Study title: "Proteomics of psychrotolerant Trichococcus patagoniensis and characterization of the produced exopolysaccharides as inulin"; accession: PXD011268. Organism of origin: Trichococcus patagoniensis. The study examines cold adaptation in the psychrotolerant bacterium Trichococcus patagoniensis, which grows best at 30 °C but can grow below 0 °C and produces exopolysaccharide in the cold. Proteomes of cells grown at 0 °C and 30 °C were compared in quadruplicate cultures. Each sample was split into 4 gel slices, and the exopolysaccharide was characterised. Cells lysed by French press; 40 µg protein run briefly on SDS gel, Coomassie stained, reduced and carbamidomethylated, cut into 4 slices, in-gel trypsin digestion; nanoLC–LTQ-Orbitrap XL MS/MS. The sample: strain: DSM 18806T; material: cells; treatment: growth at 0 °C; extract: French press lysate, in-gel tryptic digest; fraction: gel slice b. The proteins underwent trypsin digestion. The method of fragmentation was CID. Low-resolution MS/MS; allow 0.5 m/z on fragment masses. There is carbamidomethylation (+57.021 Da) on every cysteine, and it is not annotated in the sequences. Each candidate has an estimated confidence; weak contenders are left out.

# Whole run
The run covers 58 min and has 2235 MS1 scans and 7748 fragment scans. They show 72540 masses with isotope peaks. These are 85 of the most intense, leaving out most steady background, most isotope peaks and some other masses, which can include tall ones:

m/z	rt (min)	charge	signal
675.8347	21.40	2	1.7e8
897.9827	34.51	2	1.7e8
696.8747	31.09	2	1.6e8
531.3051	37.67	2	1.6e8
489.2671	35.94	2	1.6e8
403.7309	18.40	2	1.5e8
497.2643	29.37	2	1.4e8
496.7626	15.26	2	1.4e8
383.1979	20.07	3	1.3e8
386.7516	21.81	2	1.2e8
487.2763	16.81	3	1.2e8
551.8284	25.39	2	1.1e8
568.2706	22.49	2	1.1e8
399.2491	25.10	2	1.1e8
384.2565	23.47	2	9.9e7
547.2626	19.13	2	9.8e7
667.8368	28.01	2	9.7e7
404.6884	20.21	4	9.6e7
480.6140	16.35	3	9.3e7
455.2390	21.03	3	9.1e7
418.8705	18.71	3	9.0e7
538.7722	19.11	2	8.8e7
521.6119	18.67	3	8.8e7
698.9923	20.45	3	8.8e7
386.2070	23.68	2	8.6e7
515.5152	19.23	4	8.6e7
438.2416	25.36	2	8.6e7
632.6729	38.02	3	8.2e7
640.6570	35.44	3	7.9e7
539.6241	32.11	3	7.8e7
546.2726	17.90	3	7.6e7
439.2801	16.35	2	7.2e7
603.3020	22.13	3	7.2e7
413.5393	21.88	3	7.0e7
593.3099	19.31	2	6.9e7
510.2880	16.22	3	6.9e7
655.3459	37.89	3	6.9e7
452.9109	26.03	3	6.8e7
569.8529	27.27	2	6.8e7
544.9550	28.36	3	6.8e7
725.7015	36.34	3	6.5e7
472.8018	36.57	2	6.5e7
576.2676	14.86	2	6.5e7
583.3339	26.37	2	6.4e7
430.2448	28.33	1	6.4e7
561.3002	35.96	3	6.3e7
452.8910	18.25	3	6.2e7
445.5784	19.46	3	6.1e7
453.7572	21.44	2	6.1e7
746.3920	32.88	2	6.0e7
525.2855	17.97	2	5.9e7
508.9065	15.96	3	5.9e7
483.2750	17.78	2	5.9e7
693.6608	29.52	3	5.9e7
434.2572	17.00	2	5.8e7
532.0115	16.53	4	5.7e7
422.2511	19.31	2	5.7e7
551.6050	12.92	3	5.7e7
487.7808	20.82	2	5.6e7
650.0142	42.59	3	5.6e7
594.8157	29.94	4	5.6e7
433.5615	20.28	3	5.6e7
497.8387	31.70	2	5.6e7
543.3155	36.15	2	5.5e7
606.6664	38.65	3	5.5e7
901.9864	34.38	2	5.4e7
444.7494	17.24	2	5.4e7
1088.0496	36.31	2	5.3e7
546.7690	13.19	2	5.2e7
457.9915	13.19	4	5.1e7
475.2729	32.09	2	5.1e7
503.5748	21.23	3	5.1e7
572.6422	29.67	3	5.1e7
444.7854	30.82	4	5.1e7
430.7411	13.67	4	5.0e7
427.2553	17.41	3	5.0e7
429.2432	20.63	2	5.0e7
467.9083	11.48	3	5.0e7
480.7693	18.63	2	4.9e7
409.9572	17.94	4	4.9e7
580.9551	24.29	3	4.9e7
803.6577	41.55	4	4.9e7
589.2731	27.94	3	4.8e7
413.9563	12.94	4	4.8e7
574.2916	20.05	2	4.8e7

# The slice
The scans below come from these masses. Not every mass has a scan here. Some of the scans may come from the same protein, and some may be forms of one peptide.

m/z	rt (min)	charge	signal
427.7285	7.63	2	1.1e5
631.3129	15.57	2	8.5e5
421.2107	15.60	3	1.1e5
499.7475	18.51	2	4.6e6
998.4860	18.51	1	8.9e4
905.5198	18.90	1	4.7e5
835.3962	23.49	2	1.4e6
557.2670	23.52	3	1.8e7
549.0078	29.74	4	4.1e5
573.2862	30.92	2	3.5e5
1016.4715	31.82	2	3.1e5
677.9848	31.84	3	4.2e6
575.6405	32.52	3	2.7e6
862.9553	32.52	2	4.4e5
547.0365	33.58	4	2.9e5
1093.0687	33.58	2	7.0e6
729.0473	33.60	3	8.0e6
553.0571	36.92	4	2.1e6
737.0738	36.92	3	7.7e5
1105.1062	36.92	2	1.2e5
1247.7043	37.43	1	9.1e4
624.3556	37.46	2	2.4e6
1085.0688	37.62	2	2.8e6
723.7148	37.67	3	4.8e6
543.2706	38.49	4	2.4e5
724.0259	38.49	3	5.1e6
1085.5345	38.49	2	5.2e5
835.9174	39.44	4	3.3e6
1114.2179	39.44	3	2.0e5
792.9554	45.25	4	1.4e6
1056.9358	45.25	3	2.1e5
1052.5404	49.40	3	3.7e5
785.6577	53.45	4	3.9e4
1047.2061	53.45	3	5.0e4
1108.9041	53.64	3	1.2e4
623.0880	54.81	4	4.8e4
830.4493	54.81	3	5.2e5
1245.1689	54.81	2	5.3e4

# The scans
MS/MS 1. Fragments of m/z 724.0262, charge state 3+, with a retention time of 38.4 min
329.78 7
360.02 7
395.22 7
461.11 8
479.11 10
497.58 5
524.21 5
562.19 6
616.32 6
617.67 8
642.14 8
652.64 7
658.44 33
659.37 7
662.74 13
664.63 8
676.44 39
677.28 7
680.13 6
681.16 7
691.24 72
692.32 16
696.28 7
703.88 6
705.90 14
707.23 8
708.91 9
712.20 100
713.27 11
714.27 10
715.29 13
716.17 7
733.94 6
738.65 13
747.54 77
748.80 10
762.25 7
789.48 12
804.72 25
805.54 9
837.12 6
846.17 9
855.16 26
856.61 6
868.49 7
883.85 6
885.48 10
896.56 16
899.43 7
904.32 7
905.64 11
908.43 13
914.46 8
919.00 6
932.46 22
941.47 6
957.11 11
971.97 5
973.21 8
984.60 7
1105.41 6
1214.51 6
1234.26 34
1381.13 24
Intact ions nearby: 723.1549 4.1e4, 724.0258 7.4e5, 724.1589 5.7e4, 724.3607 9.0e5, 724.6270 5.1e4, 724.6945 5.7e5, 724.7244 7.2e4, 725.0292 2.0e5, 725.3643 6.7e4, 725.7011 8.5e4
Likeliest peptide: GALLFTSHDYEFINTTANR
Match confidence: secure
Could also be: n/a
From: ATPase subunit of ABC transporter with duplicated ATPase domains (C8U37_1239, A0A2T5IBQ4)
Assigned peaks: {"395.22": "y7(2+)", "461.11": "y4", "562.19": "y5", "658.44": "y6-H2O", "676.44": "y6", "677.28": "y6 13C", "691.24": "b12(2+)", "747.54": "b13(2+)", "789.48": "y7", "804.72": "b14(2+)", "908.43": "y15(2+)", "932.46": "b17-H2O(2+)", "941.47": "b17(2+)", "1105.41": "b10"}

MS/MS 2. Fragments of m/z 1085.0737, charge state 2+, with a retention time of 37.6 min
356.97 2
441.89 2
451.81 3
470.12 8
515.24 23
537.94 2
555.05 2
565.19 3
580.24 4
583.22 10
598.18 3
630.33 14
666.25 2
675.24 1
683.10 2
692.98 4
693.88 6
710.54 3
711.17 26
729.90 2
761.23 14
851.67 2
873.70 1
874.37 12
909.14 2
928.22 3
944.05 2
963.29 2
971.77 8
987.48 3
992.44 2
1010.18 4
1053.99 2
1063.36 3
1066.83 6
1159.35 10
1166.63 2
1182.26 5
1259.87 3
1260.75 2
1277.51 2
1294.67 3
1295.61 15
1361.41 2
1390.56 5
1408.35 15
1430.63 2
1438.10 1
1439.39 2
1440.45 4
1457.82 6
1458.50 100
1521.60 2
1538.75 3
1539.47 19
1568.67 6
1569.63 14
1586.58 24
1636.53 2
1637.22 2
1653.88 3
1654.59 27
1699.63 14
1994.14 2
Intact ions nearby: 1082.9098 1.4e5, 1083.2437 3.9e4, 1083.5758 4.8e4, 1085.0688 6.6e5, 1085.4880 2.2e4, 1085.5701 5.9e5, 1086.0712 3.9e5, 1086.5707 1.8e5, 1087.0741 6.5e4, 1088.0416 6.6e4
Likeliest peptide: ILSGVIQPTTGDIIMDPNER
Match confidence: secure
Could also be: n/a
From: ATPase subunit of ABC transporter with duplicated ATPase domains (C8U37_1239, A0A2T5IBQ4)
Assigned peaks: {"470.12": "b5", "515.24": "y4", "555.05": "a6", "565.19": "b6-H2O", "580.24": "y10(2+)", "583.22": "b6", "630.33": "y5", "683.10": "a7", "711.17": "b7", "761.23": "y6", "874.37": "y7", "928.22": "y17(2+)", "971.77": "y18(2+)", "987.48": "y8", "992.44": "b10-H2O", "1159.35": "y10", "1277.51": "b13-H2O", "1295.61": "b13", "1361.41": "y12", "1390.56": "b14-H2O", "1408.35": "b14", "1440.45": "y13-H2O", "1458.50": "y13", "1521.60": "b15-H2O", "1539.47": "b15", "1568.67": "y14-H2O", "1569.63": "y14-NH3", "1586.58": "y14", "1636.53": "b16-H2O", "1654.59": "b16", "1699.63": "y15"}

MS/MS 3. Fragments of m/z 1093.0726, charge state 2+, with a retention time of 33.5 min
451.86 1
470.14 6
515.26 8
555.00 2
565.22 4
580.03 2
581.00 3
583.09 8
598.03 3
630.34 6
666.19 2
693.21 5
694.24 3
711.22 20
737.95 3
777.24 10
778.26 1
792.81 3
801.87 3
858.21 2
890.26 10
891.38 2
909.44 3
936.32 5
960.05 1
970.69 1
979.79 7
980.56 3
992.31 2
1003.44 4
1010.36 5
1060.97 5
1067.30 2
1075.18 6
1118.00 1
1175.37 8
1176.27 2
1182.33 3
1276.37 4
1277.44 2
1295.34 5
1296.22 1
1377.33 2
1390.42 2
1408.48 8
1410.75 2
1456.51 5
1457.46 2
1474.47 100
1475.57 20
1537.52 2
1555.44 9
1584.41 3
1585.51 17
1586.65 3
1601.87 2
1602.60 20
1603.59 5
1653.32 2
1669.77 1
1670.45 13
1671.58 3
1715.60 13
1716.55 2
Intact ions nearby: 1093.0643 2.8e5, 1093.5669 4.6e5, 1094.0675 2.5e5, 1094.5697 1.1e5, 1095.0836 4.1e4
Relative to scan 2, the neutral mass is about 16.00 Da heavier. The peaks in common include scan 2's b5, b6, b7, b13, b14 and y4. Shifted by that mass: scan 2's b15 to 1555.44, b16 to 1670.45, y6 to 777.24, y7 to 890.26, y8 to 1003.44.
Likeliest peptide: ILSGVIQPTTGDIIM(+15.99)DPNER
Match confidence: secure
Could also be: n/a
From: ATPase subunit of ABC transporter with duplicated ATPase domains (C8U37_1239, A0A2T5IBQ4)
Assigned peaks: {"470.14": "b5", "515.26": "y4", "565.22": "b6-H2O", "583.09": "b6", "693.21": "b7-H2O", "711.22": "b7", "777.24": "y6", "778.26": "y6 13C", "801.87": "y14(2+)", "858.21": "y15(2+)", "890.26": "y7", "909.44": "b9", "936.32": "y17(2+)", "979.79": "y18(2+)", "992.31": "b10-H2O", "1003.44": "y8", "1010.36": "b10", "1175.37": "y10", "1176.27": "y10 13C", "1182.33": "b12", "1276.37": "y11", "1295.34": "b13", "1296.22": "b13 13C", "1408.48": "b14", "1456.51": "y13-H2O", "1474.47": "y13", "1475.57": "y13 13C", "1537.52": "b15-H2O", "1555.44": "b15", "1584.41": "y14-H2O", "1585.51": "y14-NH3", "1586.65": "y14-NH3 13C", "1602.60": "y14", "1603.59": "y14 13C", "1670.45": "b16", "1671.58": "b16 13C", "1715.60": "y15", "1716.55": "y15 13C"}

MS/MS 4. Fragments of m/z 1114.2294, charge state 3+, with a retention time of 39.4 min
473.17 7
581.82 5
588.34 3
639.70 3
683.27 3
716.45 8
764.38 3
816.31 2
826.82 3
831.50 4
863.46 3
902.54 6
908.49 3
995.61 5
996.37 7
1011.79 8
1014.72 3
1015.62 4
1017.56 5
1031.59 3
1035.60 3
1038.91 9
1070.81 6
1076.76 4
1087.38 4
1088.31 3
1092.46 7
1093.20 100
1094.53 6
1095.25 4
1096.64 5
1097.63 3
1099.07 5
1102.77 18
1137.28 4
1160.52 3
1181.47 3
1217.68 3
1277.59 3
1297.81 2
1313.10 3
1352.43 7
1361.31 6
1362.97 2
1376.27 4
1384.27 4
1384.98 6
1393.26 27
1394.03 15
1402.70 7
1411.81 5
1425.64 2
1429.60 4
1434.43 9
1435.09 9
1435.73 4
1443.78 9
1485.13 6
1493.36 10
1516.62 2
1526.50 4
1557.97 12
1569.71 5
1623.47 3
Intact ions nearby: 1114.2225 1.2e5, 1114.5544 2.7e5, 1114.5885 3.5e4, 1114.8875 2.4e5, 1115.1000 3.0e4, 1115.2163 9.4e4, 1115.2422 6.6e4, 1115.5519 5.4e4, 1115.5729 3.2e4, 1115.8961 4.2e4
Likeliest peptide: IIEVTPNGVVDRM(+15.99)ETTYEDFLADKDVQAR
Match confidence: secure
Could also be: n/a
From: ATPase subunit of ABC transporter with duplicated ATPase domains (C8U37_1239, A0A2T5IBQ4)
Assigned peaks: {"473.17": "y4", "588.34": "y5", "716.45": "y6", "831.50": "y7", "902.54": "y8", "1038.91": "y27(3+)", "1102.77": "y18(2+)", "1277.59": "y11", "1313.10": "b23(2+)", "1393.26": "y24(2+)", "1434.43": "b25(2+) or y25-H2O(2+)", "1443.78": "y25(2+)", "1493.36": "y26(2+)", "1557.97": "y27(2+)"}

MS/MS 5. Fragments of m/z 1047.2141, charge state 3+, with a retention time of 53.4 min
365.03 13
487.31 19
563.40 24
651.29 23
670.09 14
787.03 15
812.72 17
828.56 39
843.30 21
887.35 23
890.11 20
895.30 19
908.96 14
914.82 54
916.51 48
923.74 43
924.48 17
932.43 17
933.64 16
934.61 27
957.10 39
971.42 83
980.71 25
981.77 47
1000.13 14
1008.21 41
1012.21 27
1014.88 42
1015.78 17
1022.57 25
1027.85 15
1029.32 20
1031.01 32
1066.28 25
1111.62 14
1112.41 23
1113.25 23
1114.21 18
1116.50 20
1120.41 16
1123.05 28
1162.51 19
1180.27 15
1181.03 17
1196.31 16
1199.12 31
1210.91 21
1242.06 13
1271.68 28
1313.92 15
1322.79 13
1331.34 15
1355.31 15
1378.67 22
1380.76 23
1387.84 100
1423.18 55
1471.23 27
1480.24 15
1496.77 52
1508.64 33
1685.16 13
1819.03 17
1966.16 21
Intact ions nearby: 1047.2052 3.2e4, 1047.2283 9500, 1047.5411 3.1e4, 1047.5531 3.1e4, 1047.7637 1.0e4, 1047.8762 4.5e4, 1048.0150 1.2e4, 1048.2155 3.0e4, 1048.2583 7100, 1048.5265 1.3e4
Likeliest peptide: ANVLVLDDPTNHLDLESITALNDGMIAFK
Match confidence: probable
Could also be: n/a
From: ATPase subunit of ABC transporter with duplicated ATPase domains (C8U37_1239, A0A2T5IBQ4)
Assigned peaks: {"365.03": "y3", "895.30": "y8", "914.82": "y25(3+) or b17-H2O(2+)", "923.74": "b17(2+)", "971.42": "b18-H2O(2+)", "980.71": "b18(2+)", "1008.21": "y9", "1031.01": "b19(2+)", "1123.05": "b21(2+)", "1162.51": "y11-H2O", "1180.27": "b22(2+)", "1199.12": "y22-H2O(2+)", "1271.68": "b12-H2O", "1380.76": "y13"}

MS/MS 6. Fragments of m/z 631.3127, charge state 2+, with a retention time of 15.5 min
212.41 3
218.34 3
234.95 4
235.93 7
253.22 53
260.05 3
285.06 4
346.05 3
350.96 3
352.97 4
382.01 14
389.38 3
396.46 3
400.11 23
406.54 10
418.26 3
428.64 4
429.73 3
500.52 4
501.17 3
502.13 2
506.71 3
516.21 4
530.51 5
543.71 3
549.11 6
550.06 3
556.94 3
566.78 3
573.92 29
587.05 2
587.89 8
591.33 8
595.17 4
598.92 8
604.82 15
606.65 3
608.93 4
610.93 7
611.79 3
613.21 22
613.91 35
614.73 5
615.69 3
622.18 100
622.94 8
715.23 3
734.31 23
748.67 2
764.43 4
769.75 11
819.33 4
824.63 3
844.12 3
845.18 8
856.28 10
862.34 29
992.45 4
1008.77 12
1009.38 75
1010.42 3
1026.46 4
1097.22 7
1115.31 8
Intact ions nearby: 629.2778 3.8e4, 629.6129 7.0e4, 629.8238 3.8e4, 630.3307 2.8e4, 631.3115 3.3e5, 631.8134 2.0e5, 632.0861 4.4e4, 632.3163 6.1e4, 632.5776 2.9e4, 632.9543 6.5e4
Likeliest peptide: DHFQTNITSAK
Match confidence: secure
Could also be: n/a
From: Beta sliding clamp (C8U37_11353, A0A2T5IIJ4)
Assigned peaks: {"234.95": "b2-H2O", "253.22": "b2", "260.05": "y5(2+)", "382.01": "b3-H2O", "400.11": "b3", "501.17": "y5-H2O", "573.92": "y10(2+)", "622.18": "p-H2O(2+)", "715.23": "a6", "734.31": "y7", "856.28": "b7", "862.34": "y8", "992.45": "y9-NH3", "1009.38": "y9", "1010.42": "y9 13C", "1026.46": "b9-H2O", "1115.31": "b10"}

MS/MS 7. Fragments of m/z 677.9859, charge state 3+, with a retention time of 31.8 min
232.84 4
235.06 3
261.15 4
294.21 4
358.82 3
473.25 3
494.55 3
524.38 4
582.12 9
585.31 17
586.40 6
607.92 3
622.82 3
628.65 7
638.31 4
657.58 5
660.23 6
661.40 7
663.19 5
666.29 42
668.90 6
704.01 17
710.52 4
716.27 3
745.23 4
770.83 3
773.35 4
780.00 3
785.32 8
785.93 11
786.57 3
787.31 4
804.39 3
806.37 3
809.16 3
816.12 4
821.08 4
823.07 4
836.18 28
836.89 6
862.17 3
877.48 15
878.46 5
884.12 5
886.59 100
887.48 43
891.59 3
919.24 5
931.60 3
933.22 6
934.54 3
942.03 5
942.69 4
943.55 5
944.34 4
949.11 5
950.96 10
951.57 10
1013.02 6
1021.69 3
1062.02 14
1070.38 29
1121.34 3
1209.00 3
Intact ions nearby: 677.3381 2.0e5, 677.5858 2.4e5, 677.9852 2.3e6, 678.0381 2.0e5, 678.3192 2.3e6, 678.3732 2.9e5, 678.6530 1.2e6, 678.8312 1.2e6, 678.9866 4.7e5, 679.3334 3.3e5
Likeliest peptide: METTYEDFLADKDVQAR
Match confidence: secure
Could also be: n/a
From: ATPase subunit of ABC transporter with duplicated ATPase domains (C8U37_1239, A0A2T5IBQ4)
Assigned peaks: {"261.15": "b2", "473.25": "y4", "582.12": "y10(2+)", "585.31": "y15-H2O(3+)", "704.01": "y12(2+)", "716.27": "y6", "836.18": "y14(2+)", "877.48": "y15-H2O(2+)", "886.59": "y15(2+)", "950.96": "y16(2+)"}

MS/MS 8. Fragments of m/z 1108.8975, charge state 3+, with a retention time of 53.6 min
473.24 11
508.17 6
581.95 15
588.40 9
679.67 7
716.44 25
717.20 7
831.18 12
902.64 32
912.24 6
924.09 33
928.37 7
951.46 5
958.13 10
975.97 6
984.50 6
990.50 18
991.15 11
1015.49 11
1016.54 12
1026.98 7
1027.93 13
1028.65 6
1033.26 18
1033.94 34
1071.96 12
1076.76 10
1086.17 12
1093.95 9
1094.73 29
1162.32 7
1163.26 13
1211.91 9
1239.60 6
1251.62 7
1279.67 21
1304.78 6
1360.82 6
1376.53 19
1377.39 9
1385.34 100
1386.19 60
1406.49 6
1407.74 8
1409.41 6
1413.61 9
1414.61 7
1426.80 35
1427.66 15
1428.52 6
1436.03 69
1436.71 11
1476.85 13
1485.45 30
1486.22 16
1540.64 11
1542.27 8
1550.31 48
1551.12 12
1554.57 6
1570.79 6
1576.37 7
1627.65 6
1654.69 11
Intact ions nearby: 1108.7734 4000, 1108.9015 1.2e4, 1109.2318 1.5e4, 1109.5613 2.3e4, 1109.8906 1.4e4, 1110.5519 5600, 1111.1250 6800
Relative to scan 4, the neutral mass is about 16.00 Da lighter. Shared peaks include scan 4's y4, y5, y6 and y8. Moved by the same mass, divided by the ion's charge: that scan's y18(2+) to 1094.73, y24(2+) to 1385.34, y25(2+) to 1436.03, y26(2+) to 1485.45, y27(3+) to 1033.94.
Likeliest peptide: IIEVTPNGVVDRMETTYEDFLADKDVQAR
Match confidence: secure
Could also be: n/a
From: ATPase subunit of ABC transporter with duplicated ATPase domains (C8U37_1239, A0A2T5IBQ4)
Assigned peaks: {"473.24": "y4", "581.95": "y10(2+)", "588.40": "y5", "716.44": "y6", "902.64": "y8", "924.09": "y24(3+)", "990.50": "y26(3+)", "1015.49": "y9", "1016.54": "y17(2+)", "1033.94": "y27(3+)", "1094.73": "y18(2+)", "1211.91": "b21(2+)", "1279.67": "y22(2+)", "1385.34": "y24(2+)", "1406.49": "y12", "1407.74": "b13-NH3", "1426.80": "b25(2+)", "1436.03": "y25(2+)", "1485.45": "y26(2+)", "1540.64": "b27(2+) or y27-H2O(2+)", "1654.69": "b15"}

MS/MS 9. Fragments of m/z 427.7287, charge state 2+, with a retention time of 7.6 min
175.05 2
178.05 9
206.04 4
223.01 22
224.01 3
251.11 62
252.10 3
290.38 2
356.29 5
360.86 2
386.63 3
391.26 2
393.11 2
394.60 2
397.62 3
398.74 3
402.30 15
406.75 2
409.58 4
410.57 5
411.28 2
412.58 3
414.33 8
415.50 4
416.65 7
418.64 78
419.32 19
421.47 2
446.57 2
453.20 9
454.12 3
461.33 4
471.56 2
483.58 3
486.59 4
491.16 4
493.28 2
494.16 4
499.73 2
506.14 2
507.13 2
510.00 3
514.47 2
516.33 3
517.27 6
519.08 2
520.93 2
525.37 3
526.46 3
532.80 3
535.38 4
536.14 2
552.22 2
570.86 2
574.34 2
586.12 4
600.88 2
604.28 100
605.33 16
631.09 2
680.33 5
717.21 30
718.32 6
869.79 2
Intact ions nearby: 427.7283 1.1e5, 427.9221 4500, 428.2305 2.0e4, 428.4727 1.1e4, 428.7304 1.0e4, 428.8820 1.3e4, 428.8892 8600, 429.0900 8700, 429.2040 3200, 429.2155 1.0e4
Likeliest peptide: HLSDVQR
Match confidence: secure
Could also be: n/a
From: Beta sliding clamp (C8U37_11353, A0A2T5IIJ4)
Assigned peaks: {"175.05": "y1", "223.01": "a2", "251.11": "b2", "402.30": "y3", "418.64": "p-H2O(2+)", "453.20": "b4", "454.12": "b4 13C", "517.27": "y4", "552.22": "b5", "604.28": "y5", "605.33": "y5 13C", "680.33": "b6", "717.21": "y6", "718.32": "y6 13C"}

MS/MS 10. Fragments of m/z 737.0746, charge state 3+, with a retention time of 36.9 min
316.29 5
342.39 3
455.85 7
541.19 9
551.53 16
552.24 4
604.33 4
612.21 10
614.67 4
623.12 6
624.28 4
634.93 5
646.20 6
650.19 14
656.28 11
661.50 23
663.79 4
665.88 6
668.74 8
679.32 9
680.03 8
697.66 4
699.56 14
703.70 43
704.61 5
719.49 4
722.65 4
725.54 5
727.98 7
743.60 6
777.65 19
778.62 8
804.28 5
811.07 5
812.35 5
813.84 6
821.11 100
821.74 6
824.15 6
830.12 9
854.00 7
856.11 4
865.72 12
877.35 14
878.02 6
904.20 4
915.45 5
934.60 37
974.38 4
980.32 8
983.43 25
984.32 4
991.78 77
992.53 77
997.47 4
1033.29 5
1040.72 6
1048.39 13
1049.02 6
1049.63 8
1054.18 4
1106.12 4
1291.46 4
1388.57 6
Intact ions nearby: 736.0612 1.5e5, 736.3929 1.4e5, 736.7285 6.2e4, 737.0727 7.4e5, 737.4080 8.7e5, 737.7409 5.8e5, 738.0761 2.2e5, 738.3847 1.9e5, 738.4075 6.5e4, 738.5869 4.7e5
Likeliest peptide: ILDNISFALNKSDKVAFASR
Match confidence: secure
Could also be: n/a
From: ATPase subunit of ABC transporter with duplicated ATPase domains (C8U37_1239, A0A2T5IBQ4)
Assigned peaks: {"541.19": "a5", "551.53": "b10(2+)", "552.24": "b5-NH3", "612.21": "y11(2+)", "650.19": "y6 or b18(3+)", "656.28": "b6", "679.32": "b19(3+)", "699.56": "y19(3+)", "703.70": "y13(2+)", "777.65": "y14(2+)", "821.11": "y15(2+)", "830.12": "b15(2+)", "865.72": "b16(2+)", "877.35": "y16(2+)", "934.60": "y17(2+)", "974.38": "b18(2+)", "980.32": "y9", "983.43": "y18-NH3(2+) or y18-H2O(2+)", "991.78": "y18(2+)", "1048.39": "y19(2+)"}

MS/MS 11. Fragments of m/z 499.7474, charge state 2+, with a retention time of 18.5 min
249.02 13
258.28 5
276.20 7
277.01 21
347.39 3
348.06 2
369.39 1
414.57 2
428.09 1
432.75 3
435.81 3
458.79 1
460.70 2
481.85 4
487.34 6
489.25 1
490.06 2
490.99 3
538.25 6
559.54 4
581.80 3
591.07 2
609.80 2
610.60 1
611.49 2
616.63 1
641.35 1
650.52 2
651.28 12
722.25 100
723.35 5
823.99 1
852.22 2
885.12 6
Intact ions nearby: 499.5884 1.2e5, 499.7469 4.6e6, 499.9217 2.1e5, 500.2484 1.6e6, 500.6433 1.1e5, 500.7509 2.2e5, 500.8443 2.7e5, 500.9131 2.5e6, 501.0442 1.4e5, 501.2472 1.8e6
Likeliest peptide: LYAIM(+15.99)DEK
Match confidence: secure
Could also be: n/a
From: ATPase subunit of ABC transporter with duplicated ATPase domains (C8U37_1239, A0A2T5IBQ4)
Assigned peaks: {"249.02": "a2", "276.20": "y2", "277.01": "b2", "348.06": "b3", "538.25": "y4", "651.28": "y5", "722.25": "y6", "852.22": "b7", "885.12": "y7"}

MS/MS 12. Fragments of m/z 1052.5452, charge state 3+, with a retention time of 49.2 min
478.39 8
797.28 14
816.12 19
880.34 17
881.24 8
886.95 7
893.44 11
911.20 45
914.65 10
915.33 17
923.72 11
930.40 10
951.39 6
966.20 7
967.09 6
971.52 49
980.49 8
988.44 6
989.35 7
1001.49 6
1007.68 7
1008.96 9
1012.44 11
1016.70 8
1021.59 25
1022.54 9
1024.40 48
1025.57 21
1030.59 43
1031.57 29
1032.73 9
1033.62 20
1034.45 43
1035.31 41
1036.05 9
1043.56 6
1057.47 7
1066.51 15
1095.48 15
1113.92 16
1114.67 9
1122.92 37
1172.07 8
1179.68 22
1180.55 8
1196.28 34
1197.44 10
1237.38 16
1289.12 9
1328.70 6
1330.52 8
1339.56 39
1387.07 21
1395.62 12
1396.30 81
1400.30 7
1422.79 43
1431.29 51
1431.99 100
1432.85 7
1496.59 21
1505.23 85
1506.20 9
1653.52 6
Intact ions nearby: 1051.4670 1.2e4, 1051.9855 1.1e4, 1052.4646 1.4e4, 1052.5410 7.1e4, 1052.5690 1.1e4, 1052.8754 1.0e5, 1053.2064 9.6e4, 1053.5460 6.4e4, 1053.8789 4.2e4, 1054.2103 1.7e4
Compared with scan 5, this peptide measures about 15.99 Da heavier. The peaks in common include scan 5's b17(2+), b18(2+), b19(2+) and b21(2+). Moved by the same mass: that scan's y8 to 911.20, y9 to 1024.40.
Likeliest peptide: ANVLVLDDPTNHLDLESITALNDGM(+15.99)IAFK
Match confidence: probable
Could also be: n/a
From: ATPase subunit of ABC transporter with duplicated ATPase domains (C8U37_1239, A0A2T5IBQ4)
Assigned peaks: {"797.28": "y7", "816.12": "b15(2+)", "880.34": "b16(2+)", "886.95": "y24(3+)", "911.20": "y8", "915.33": "b17-NH3(2+) or b17-H2O(2+)", "923.72": "b17(2+)", "971.52": "b18-H2O(2+)", "980.49": "b18(2+)", "1024.40": "y9", "1025.57": "y9 13C", "1030.59": "b19(2+)", "1057.47": "b20-H2O(2+)", "1066.51": "b20(2+)", "1095.48": "y10", "1113.92": "b21-H2O(2+)", "1122.92": "b21(2+)", "1196.28": "y11", "1197.44": "y11 13C", "1237.38": "b23(2+)", "1339.56": "b25(2+)", "1387.07": "b26-H2O(2+)", "1396.30": "y13 or b26(2+)", "1422.79": "b27-H2O(2+)", "1431.99": "b27(2+)", "1496.59": "b28-NH3(2+) or b28-H2O(2+)", "1505.23": "b28(2+)"}

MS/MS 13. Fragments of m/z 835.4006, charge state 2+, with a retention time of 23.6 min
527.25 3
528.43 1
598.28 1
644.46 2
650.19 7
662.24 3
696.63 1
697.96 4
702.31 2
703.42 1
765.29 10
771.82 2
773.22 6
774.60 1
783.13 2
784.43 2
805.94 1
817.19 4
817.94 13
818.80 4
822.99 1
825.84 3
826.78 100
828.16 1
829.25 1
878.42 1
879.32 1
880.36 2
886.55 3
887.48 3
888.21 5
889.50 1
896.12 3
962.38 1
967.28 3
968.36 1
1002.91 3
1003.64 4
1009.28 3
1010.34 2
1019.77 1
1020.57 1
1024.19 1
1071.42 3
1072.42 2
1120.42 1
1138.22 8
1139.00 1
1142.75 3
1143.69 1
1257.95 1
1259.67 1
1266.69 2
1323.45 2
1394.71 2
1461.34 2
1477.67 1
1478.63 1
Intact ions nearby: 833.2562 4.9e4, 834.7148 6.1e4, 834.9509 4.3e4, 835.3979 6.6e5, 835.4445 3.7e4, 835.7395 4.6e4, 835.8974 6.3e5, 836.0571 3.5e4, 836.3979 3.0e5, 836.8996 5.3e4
Likeliest peptide: QFAGKEEDDNTFLR
Match confidence: secure
Could also be: n/a
From: ATPase subunit of ABC transporter with duplicated ATPase domains (C8U37_1239, A0A2T5IBQ4)
Assigned peaks: {"650.19": "y5", "662.24": "y11(2+)", "697.96": "y12(2+)", "765.29": "y6", "773.22": "b7-NH3", "888.21": "b8-NH3", "1009.28": "y8", "1010.34": "y8 13C", "1138.22": "y9"}

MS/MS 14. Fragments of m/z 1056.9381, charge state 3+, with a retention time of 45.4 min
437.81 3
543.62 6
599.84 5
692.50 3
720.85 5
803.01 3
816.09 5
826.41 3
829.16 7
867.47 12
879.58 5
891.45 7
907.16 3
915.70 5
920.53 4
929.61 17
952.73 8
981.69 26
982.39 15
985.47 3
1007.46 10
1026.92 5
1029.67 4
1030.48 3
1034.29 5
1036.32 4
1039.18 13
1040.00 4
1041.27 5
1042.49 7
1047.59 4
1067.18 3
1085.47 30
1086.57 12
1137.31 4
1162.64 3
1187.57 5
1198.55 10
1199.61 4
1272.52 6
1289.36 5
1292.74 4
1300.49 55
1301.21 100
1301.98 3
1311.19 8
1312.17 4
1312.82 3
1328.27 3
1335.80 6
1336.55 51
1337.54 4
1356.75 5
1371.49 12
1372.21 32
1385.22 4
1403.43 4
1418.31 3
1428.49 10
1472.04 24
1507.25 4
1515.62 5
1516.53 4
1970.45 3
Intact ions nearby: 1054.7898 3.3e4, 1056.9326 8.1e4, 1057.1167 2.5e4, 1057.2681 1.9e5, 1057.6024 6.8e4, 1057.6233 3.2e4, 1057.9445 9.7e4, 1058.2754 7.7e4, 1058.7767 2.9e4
Likeliest peptide: IISIAAPESQLEKTYNVIIPGKSLVELSR
Match confidence: probable
Could also be: n/a
From: Beta sliding clamp (C8U37_11353, A0A2T5IIJ4)
Assigned peaks: {"599.84": "y11(2+)", "867.47": "y23(3+)", "920.53": "b17-H2O(2+)", "929.61": "b17(2+)", "952.73": "y26(3+)", "981.69": "y27(3+)", "1042.49": "b19(2+)", "1085.47": "y10", "1086.57": "y10 13C", "1187.57": "y21(2+)", "1198.55": "y11", "1199.61": "y11 13C", "1301.21": "y23(2+)", "1336.55": "y24(2+)", "1372.21": "y25(2+)", "1428.49": "y26(2+)", "1472.04": "y27(2+)"}

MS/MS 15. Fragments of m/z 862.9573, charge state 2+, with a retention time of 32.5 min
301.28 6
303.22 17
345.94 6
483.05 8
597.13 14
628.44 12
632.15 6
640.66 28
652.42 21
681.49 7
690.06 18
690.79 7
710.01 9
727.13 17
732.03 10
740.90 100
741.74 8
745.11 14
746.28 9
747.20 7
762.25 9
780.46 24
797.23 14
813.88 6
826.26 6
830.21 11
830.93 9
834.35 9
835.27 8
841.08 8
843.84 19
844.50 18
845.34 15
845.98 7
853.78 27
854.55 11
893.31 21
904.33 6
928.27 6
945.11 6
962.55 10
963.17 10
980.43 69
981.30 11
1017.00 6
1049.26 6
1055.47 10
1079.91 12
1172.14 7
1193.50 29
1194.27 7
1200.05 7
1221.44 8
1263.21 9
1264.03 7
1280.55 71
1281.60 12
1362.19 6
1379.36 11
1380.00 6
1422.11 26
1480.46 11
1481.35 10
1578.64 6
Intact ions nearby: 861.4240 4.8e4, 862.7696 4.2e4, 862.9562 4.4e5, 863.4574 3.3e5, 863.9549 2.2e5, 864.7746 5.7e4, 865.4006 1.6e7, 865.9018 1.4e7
Likeliest peptide: MITVSNVSLQFSDRK
Match confidence: secure
Could also be: n/a
From: ATPase subunit of ABC transporter with duplicated ATPase domains (C8U37_1239, A0A2T5IBQ4)
Assigned peaks: {"303.22": "y2", "345.94": "b3", "597.13": "y10(2+)", "640.66": "y11(2+)", "652.42": "y5", "681.49": "y12-H2O(2+)", "732.03": "y13-H2O(2+)", "740.90": "y13(2+)", "745.11": "b7", "762.25": "y6-H2O", "780.46": "y6", "797.23": "y14(2+)", "853.78": "p-H2O(2+)", "893.31": "y7", "928.27": "b9-NH3", "980.43": "y8", "981.30": "y8 13C", "1055.47": "b10-H2O", "1193.50": "y10", "1280.55": "y11", "1281.60": "y11 13C", "1480.46": "y13", "1481.35": "y13 13C", "1578.64": "b14"}

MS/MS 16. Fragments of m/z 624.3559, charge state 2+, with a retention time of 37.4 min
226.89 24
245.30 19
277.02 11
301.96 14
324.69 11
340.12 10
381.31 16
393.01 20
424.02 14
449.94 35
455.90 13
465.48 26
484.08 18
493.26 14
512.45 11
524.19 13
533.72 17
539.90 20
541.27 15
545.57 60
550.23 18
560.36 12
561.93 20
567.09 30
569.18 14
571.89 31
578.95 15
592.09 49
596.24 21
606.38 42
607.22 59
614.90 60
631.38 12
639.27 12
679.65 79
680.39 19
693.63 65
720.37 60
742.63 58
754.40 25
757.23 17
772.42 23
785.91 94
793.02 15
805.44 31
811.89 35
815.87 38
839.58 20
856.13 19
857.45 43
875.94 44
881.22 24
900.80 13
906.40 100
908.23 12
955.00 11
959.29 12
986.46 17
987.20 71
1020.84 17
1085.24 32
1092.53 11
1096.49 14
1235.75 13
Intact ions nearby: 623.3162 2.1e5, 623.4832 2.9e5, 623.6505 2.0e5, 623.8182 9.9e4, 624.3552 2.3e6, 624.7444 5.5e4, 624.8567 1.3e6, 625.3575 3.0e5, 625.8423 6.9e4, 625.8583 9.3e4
Likeliest peptide: ILDNISFALNK
Match confidence: secure
Could also be: n/a
From: ATPase subunit of ABC transporter with duplicated ATPase domains (C8U37_1239, A0A2T5IBQ4)
Assigned peaks: {"226.89": "b2", "340.12": "y6(2+)", "455.90": "b4", "569.18": "b5", "592.09": "y5", "614.90": "p-H2O(2+)", "856.13": "b8-H2O", "906.40": "y8", "987.20": "b9"}

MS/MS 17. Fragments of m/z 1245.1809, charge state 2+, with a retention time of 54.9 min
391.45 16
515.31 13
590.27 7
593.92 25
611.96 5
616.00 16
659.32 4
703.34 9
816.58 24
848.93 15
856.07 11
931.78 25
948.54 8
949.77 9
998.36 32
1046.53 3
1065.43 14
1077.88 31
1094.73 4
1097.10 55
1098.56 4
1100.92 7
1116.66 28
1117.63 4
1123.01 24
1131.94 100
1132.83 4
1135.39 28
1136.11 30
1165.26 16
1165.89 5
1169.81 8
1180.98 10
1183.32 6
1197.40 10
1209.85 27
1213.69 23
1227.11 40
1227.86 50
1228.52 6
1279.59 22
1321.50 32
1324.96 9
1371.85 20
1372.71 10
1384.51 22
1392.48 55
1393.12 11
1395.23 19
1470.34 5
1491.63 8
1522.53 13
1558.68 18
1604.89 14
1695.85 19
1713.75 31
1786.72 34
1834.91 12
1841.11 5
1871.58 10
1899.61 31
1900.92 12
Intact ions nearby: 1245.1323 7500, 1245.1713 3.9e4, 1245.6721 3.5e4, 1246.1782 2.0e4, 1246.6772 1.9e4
Likeliest peptide: LIPASSSTQIVLNAYDLLQATDR
Match confidence: secure
Could also be: n/a
From: Beta sliding clamp (C8U37_11353, A0A2T5IIJ4)
Assigned peaks: {"590.27": "y5", "703.34": "y6", "816.58": "y7", "998.36": "b10", "1123.01": "y21-H2O(2+)", "1131.94": "y21(2+)", "1165.26": "y10", "1279.59": "y11", "1392.48": "y12", "1491.63": "y13", "1558.68": "b15", "1604.89": "y14", "1786.72": "b17", "1899.61": "b18"}

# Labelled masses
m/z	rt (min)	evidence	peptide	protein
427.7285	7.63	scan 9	HLSDVQR	Beta sliding clamp (A0A2T5IIJ4)
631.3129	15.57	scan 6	DHFQTNITSAK	Beta sliding clamp (A0A2T5IIJ4)
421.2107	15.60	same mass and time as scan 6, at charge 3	DHFQTNITSAK	Beta sliding clamp (A0A2T5IIJ4)
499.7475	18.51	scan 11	LYAIM(+15.99)DEK	ATPase subunit of ABC transporter with duplicated ATPase domains (A0A2T5IBQ4)
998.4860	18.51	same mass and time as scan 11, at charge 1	LYAIM(+15.99)DEK	ATPase subunit of ABC transporter with duplicated ATPase domains (A0A2T5IBQ4)
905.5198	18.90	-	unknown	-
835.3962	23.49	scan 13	QFAGKEEDDNTFLR	ATPase subunit of ABC transporter with duplicated ATPase domains (A0A2T5IBQ4)
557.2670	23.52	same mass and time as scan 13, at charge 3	QFAGKEEDDNTFLR	ATPase subunit of ABC transporter with duplicated ATPase domains (A0A2T5IBQ4)
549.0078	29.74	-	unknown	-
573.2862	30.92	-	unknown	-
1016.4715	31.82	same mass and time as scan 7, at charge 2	METTYEDFLADKDVQAR	ATPase subunit of ABC transporter with duplicated ATPase domains (A0A2T5IBQ4)
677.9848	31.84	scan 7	METTYEDFLADKDVQAR	ATPase subunit of ABC transporter with duplicated ATPase domains (A0A2T5IBQ4)
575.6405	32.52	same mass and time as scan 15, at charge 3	MITVSNVSLQFSDRK	ATPase subunit of ABC transporter with duplicated ATPase domains (A0A2T5IBQ4)
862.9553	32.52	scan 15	MITVSNVSLQFSDRK	ATPase subunit of ABC transporter with duplicated ATPase domains (A0A2T5IBQ4)
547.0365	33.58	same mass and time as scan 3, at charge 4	ILSGVIQPTTGDIIM(+15.99)DPNER	ATPase subunit of ABC transporter with duplicated ATPase domains (A0A2T5IBQ4)
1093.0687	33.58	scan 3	ILSGVIQPTTGDIIM(+15.99)DPNER	ATPase subunit of ABC transporter with duplicated ATPase domains (A0A2T5IBQ4)
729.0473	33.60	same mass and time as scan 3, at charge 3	ILSGVIQPTTGDIIM(+15.99)DPNER	ATPase subunit of ABC transporter with duplicated ATPase domains (A0A2T5IBQ4)
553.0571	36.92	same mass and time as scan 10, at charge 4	ILDNISFALNKSDKVAFASR	ATPase subunit of ABC transporter with duplicated ATPase domains (A0A2T5IBQ4)
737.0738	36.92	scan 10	ILDNISFALNKSDKVAFASR	ATPase subunit of ABC transporter with duplicated ATPase domains (A0A2T5IBQ4)
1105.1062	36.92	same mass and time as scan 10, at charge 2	ILDNISFALNKSDKVAFASR	ATPase subunit of ABC transporter with duplicated ATPase domains (A0A2T5IBQ4)
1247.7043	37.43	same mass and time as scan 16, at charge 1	ILDNISFALNK	ATPase subunit of ABC transporter with duplicated ATPase domains (A0A2T5IBQ4)
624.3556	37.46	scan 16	ILDNISFALNK	ATPase subunit of ABC transporter with duplicated ATPase domains (A0A2T5IBQ4)
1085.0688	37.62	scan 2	ILSGVIQPTTGDIIMDPNER	ATPase subunit of ABC transporter with duplicated ATPase domains (A0A2T5IBQ4)
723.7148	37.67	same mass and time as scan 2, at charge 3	ILSGVIQPTTGDIIMDPNER	ATPase subunit of ABC transporter with duplicated ATPase domains (A0A2T5IBQ4)
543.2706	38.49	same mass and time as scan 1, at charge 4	GALLFTSHDYEFINTTANR	ATPase subunit of ABC transporter with duplicated ATPase domains (A0A2T5IBQ4)
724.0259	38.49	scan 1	GALLFTSHDYEFINTTANR	ATPase subunit of ABC transporter with duplicated ATPase domains (A0A2T5IBQ4)
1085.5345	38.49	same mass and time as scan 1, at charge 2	GALLFTSHDYEFINTTANR	ATPase subunit of ABC transporter with duplicated ATPase domains (A0A2T5IBQ4)
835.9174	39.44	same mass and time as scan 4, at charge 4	IIEVTPNGVVDRM(+15.99)ETTYEDFLADKDVQAR	ATPase subunit of ABC transporter with duplicated ATPase domains (A0A2T5IBQ4)
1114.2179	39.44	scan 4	IIEVTPNGVVDRM(+15.99)ETTYEDFLADKDVQAR	ATPase subunit of ABC transporter with duplicated ATPase domains (A0A2T5IBQ4)
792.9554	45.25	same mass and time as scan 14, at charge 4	IISIAAPESQLEKTYNVIIPGKSLVELSR	Beta sliding clamp (A0A2T5IIJ4)
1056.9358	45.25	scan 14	IISIAAPESQLEKTYNVIIPGKSLVELSR	Beta sliding clamp (A0A2T5IIJ4)
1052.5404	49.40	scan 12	ANVLVLDDPTNHLDLESITALNDGM(+15.99)IAFK	ATPase subunit of ABC transporter with duplicated ATPase domains (A0A2T5IBQ4)
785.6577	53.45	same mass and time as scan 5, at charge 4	ANVLVLDDPTNHLDLESITALNDGMIAFK	ATPase subunit of ABC transporter with duplicated ATPase domains (A0A2T5IBQ4)
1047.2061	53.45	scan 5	ANVLVLDDPTNHLDLESITALNDGMIAFK	ATPase subunit of ABC transporter with duplicated ATPase domains (A0A2T5IBQ4)
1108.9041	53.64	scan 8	IIEVTPNGVVDRMETTYEDFLADKDVQAR	ATPase subunit of ABC transporter with duplicated ATPase domains (A0A2T5IBQ4)
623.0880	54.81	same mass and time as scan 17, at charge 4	LIPASSSTQIVLNAYDLLQATDR	Beta sliding clamp (A0A2T5IIJ4)
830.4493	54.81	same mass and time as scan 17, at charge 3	LIPASSSTQIVLNAYDLLQATDR	Beta sliding clamp (A0A2T5IIJ4)
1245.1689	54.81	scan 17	LIPASSSTQIVLNAYDLLQATDR	Beta sliding clamp (A0A2T5IIJ4)

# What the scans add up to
- Scans 1, 2, 3, 4, 5, 7, 8, 10, 11, 12, 13, 15 and 16: 10 peptides of ATPase subunit of ABC transporter with duplicated ATPase domains (C8U37_1239, A0A2T5IBQ4). These scans cover residues 1-15, 46-65, 92-99, 334-353, 408-421 and 459-535 of its 544 residues.
- Scans 6, 9, 14 and 17: 4 peptides of Beta sliding clamp (C8U37_11353, A0A2T5IIJ4). These scans cover residues 13-19, 99-109, 187-215 and 256-278 of its 383 residues.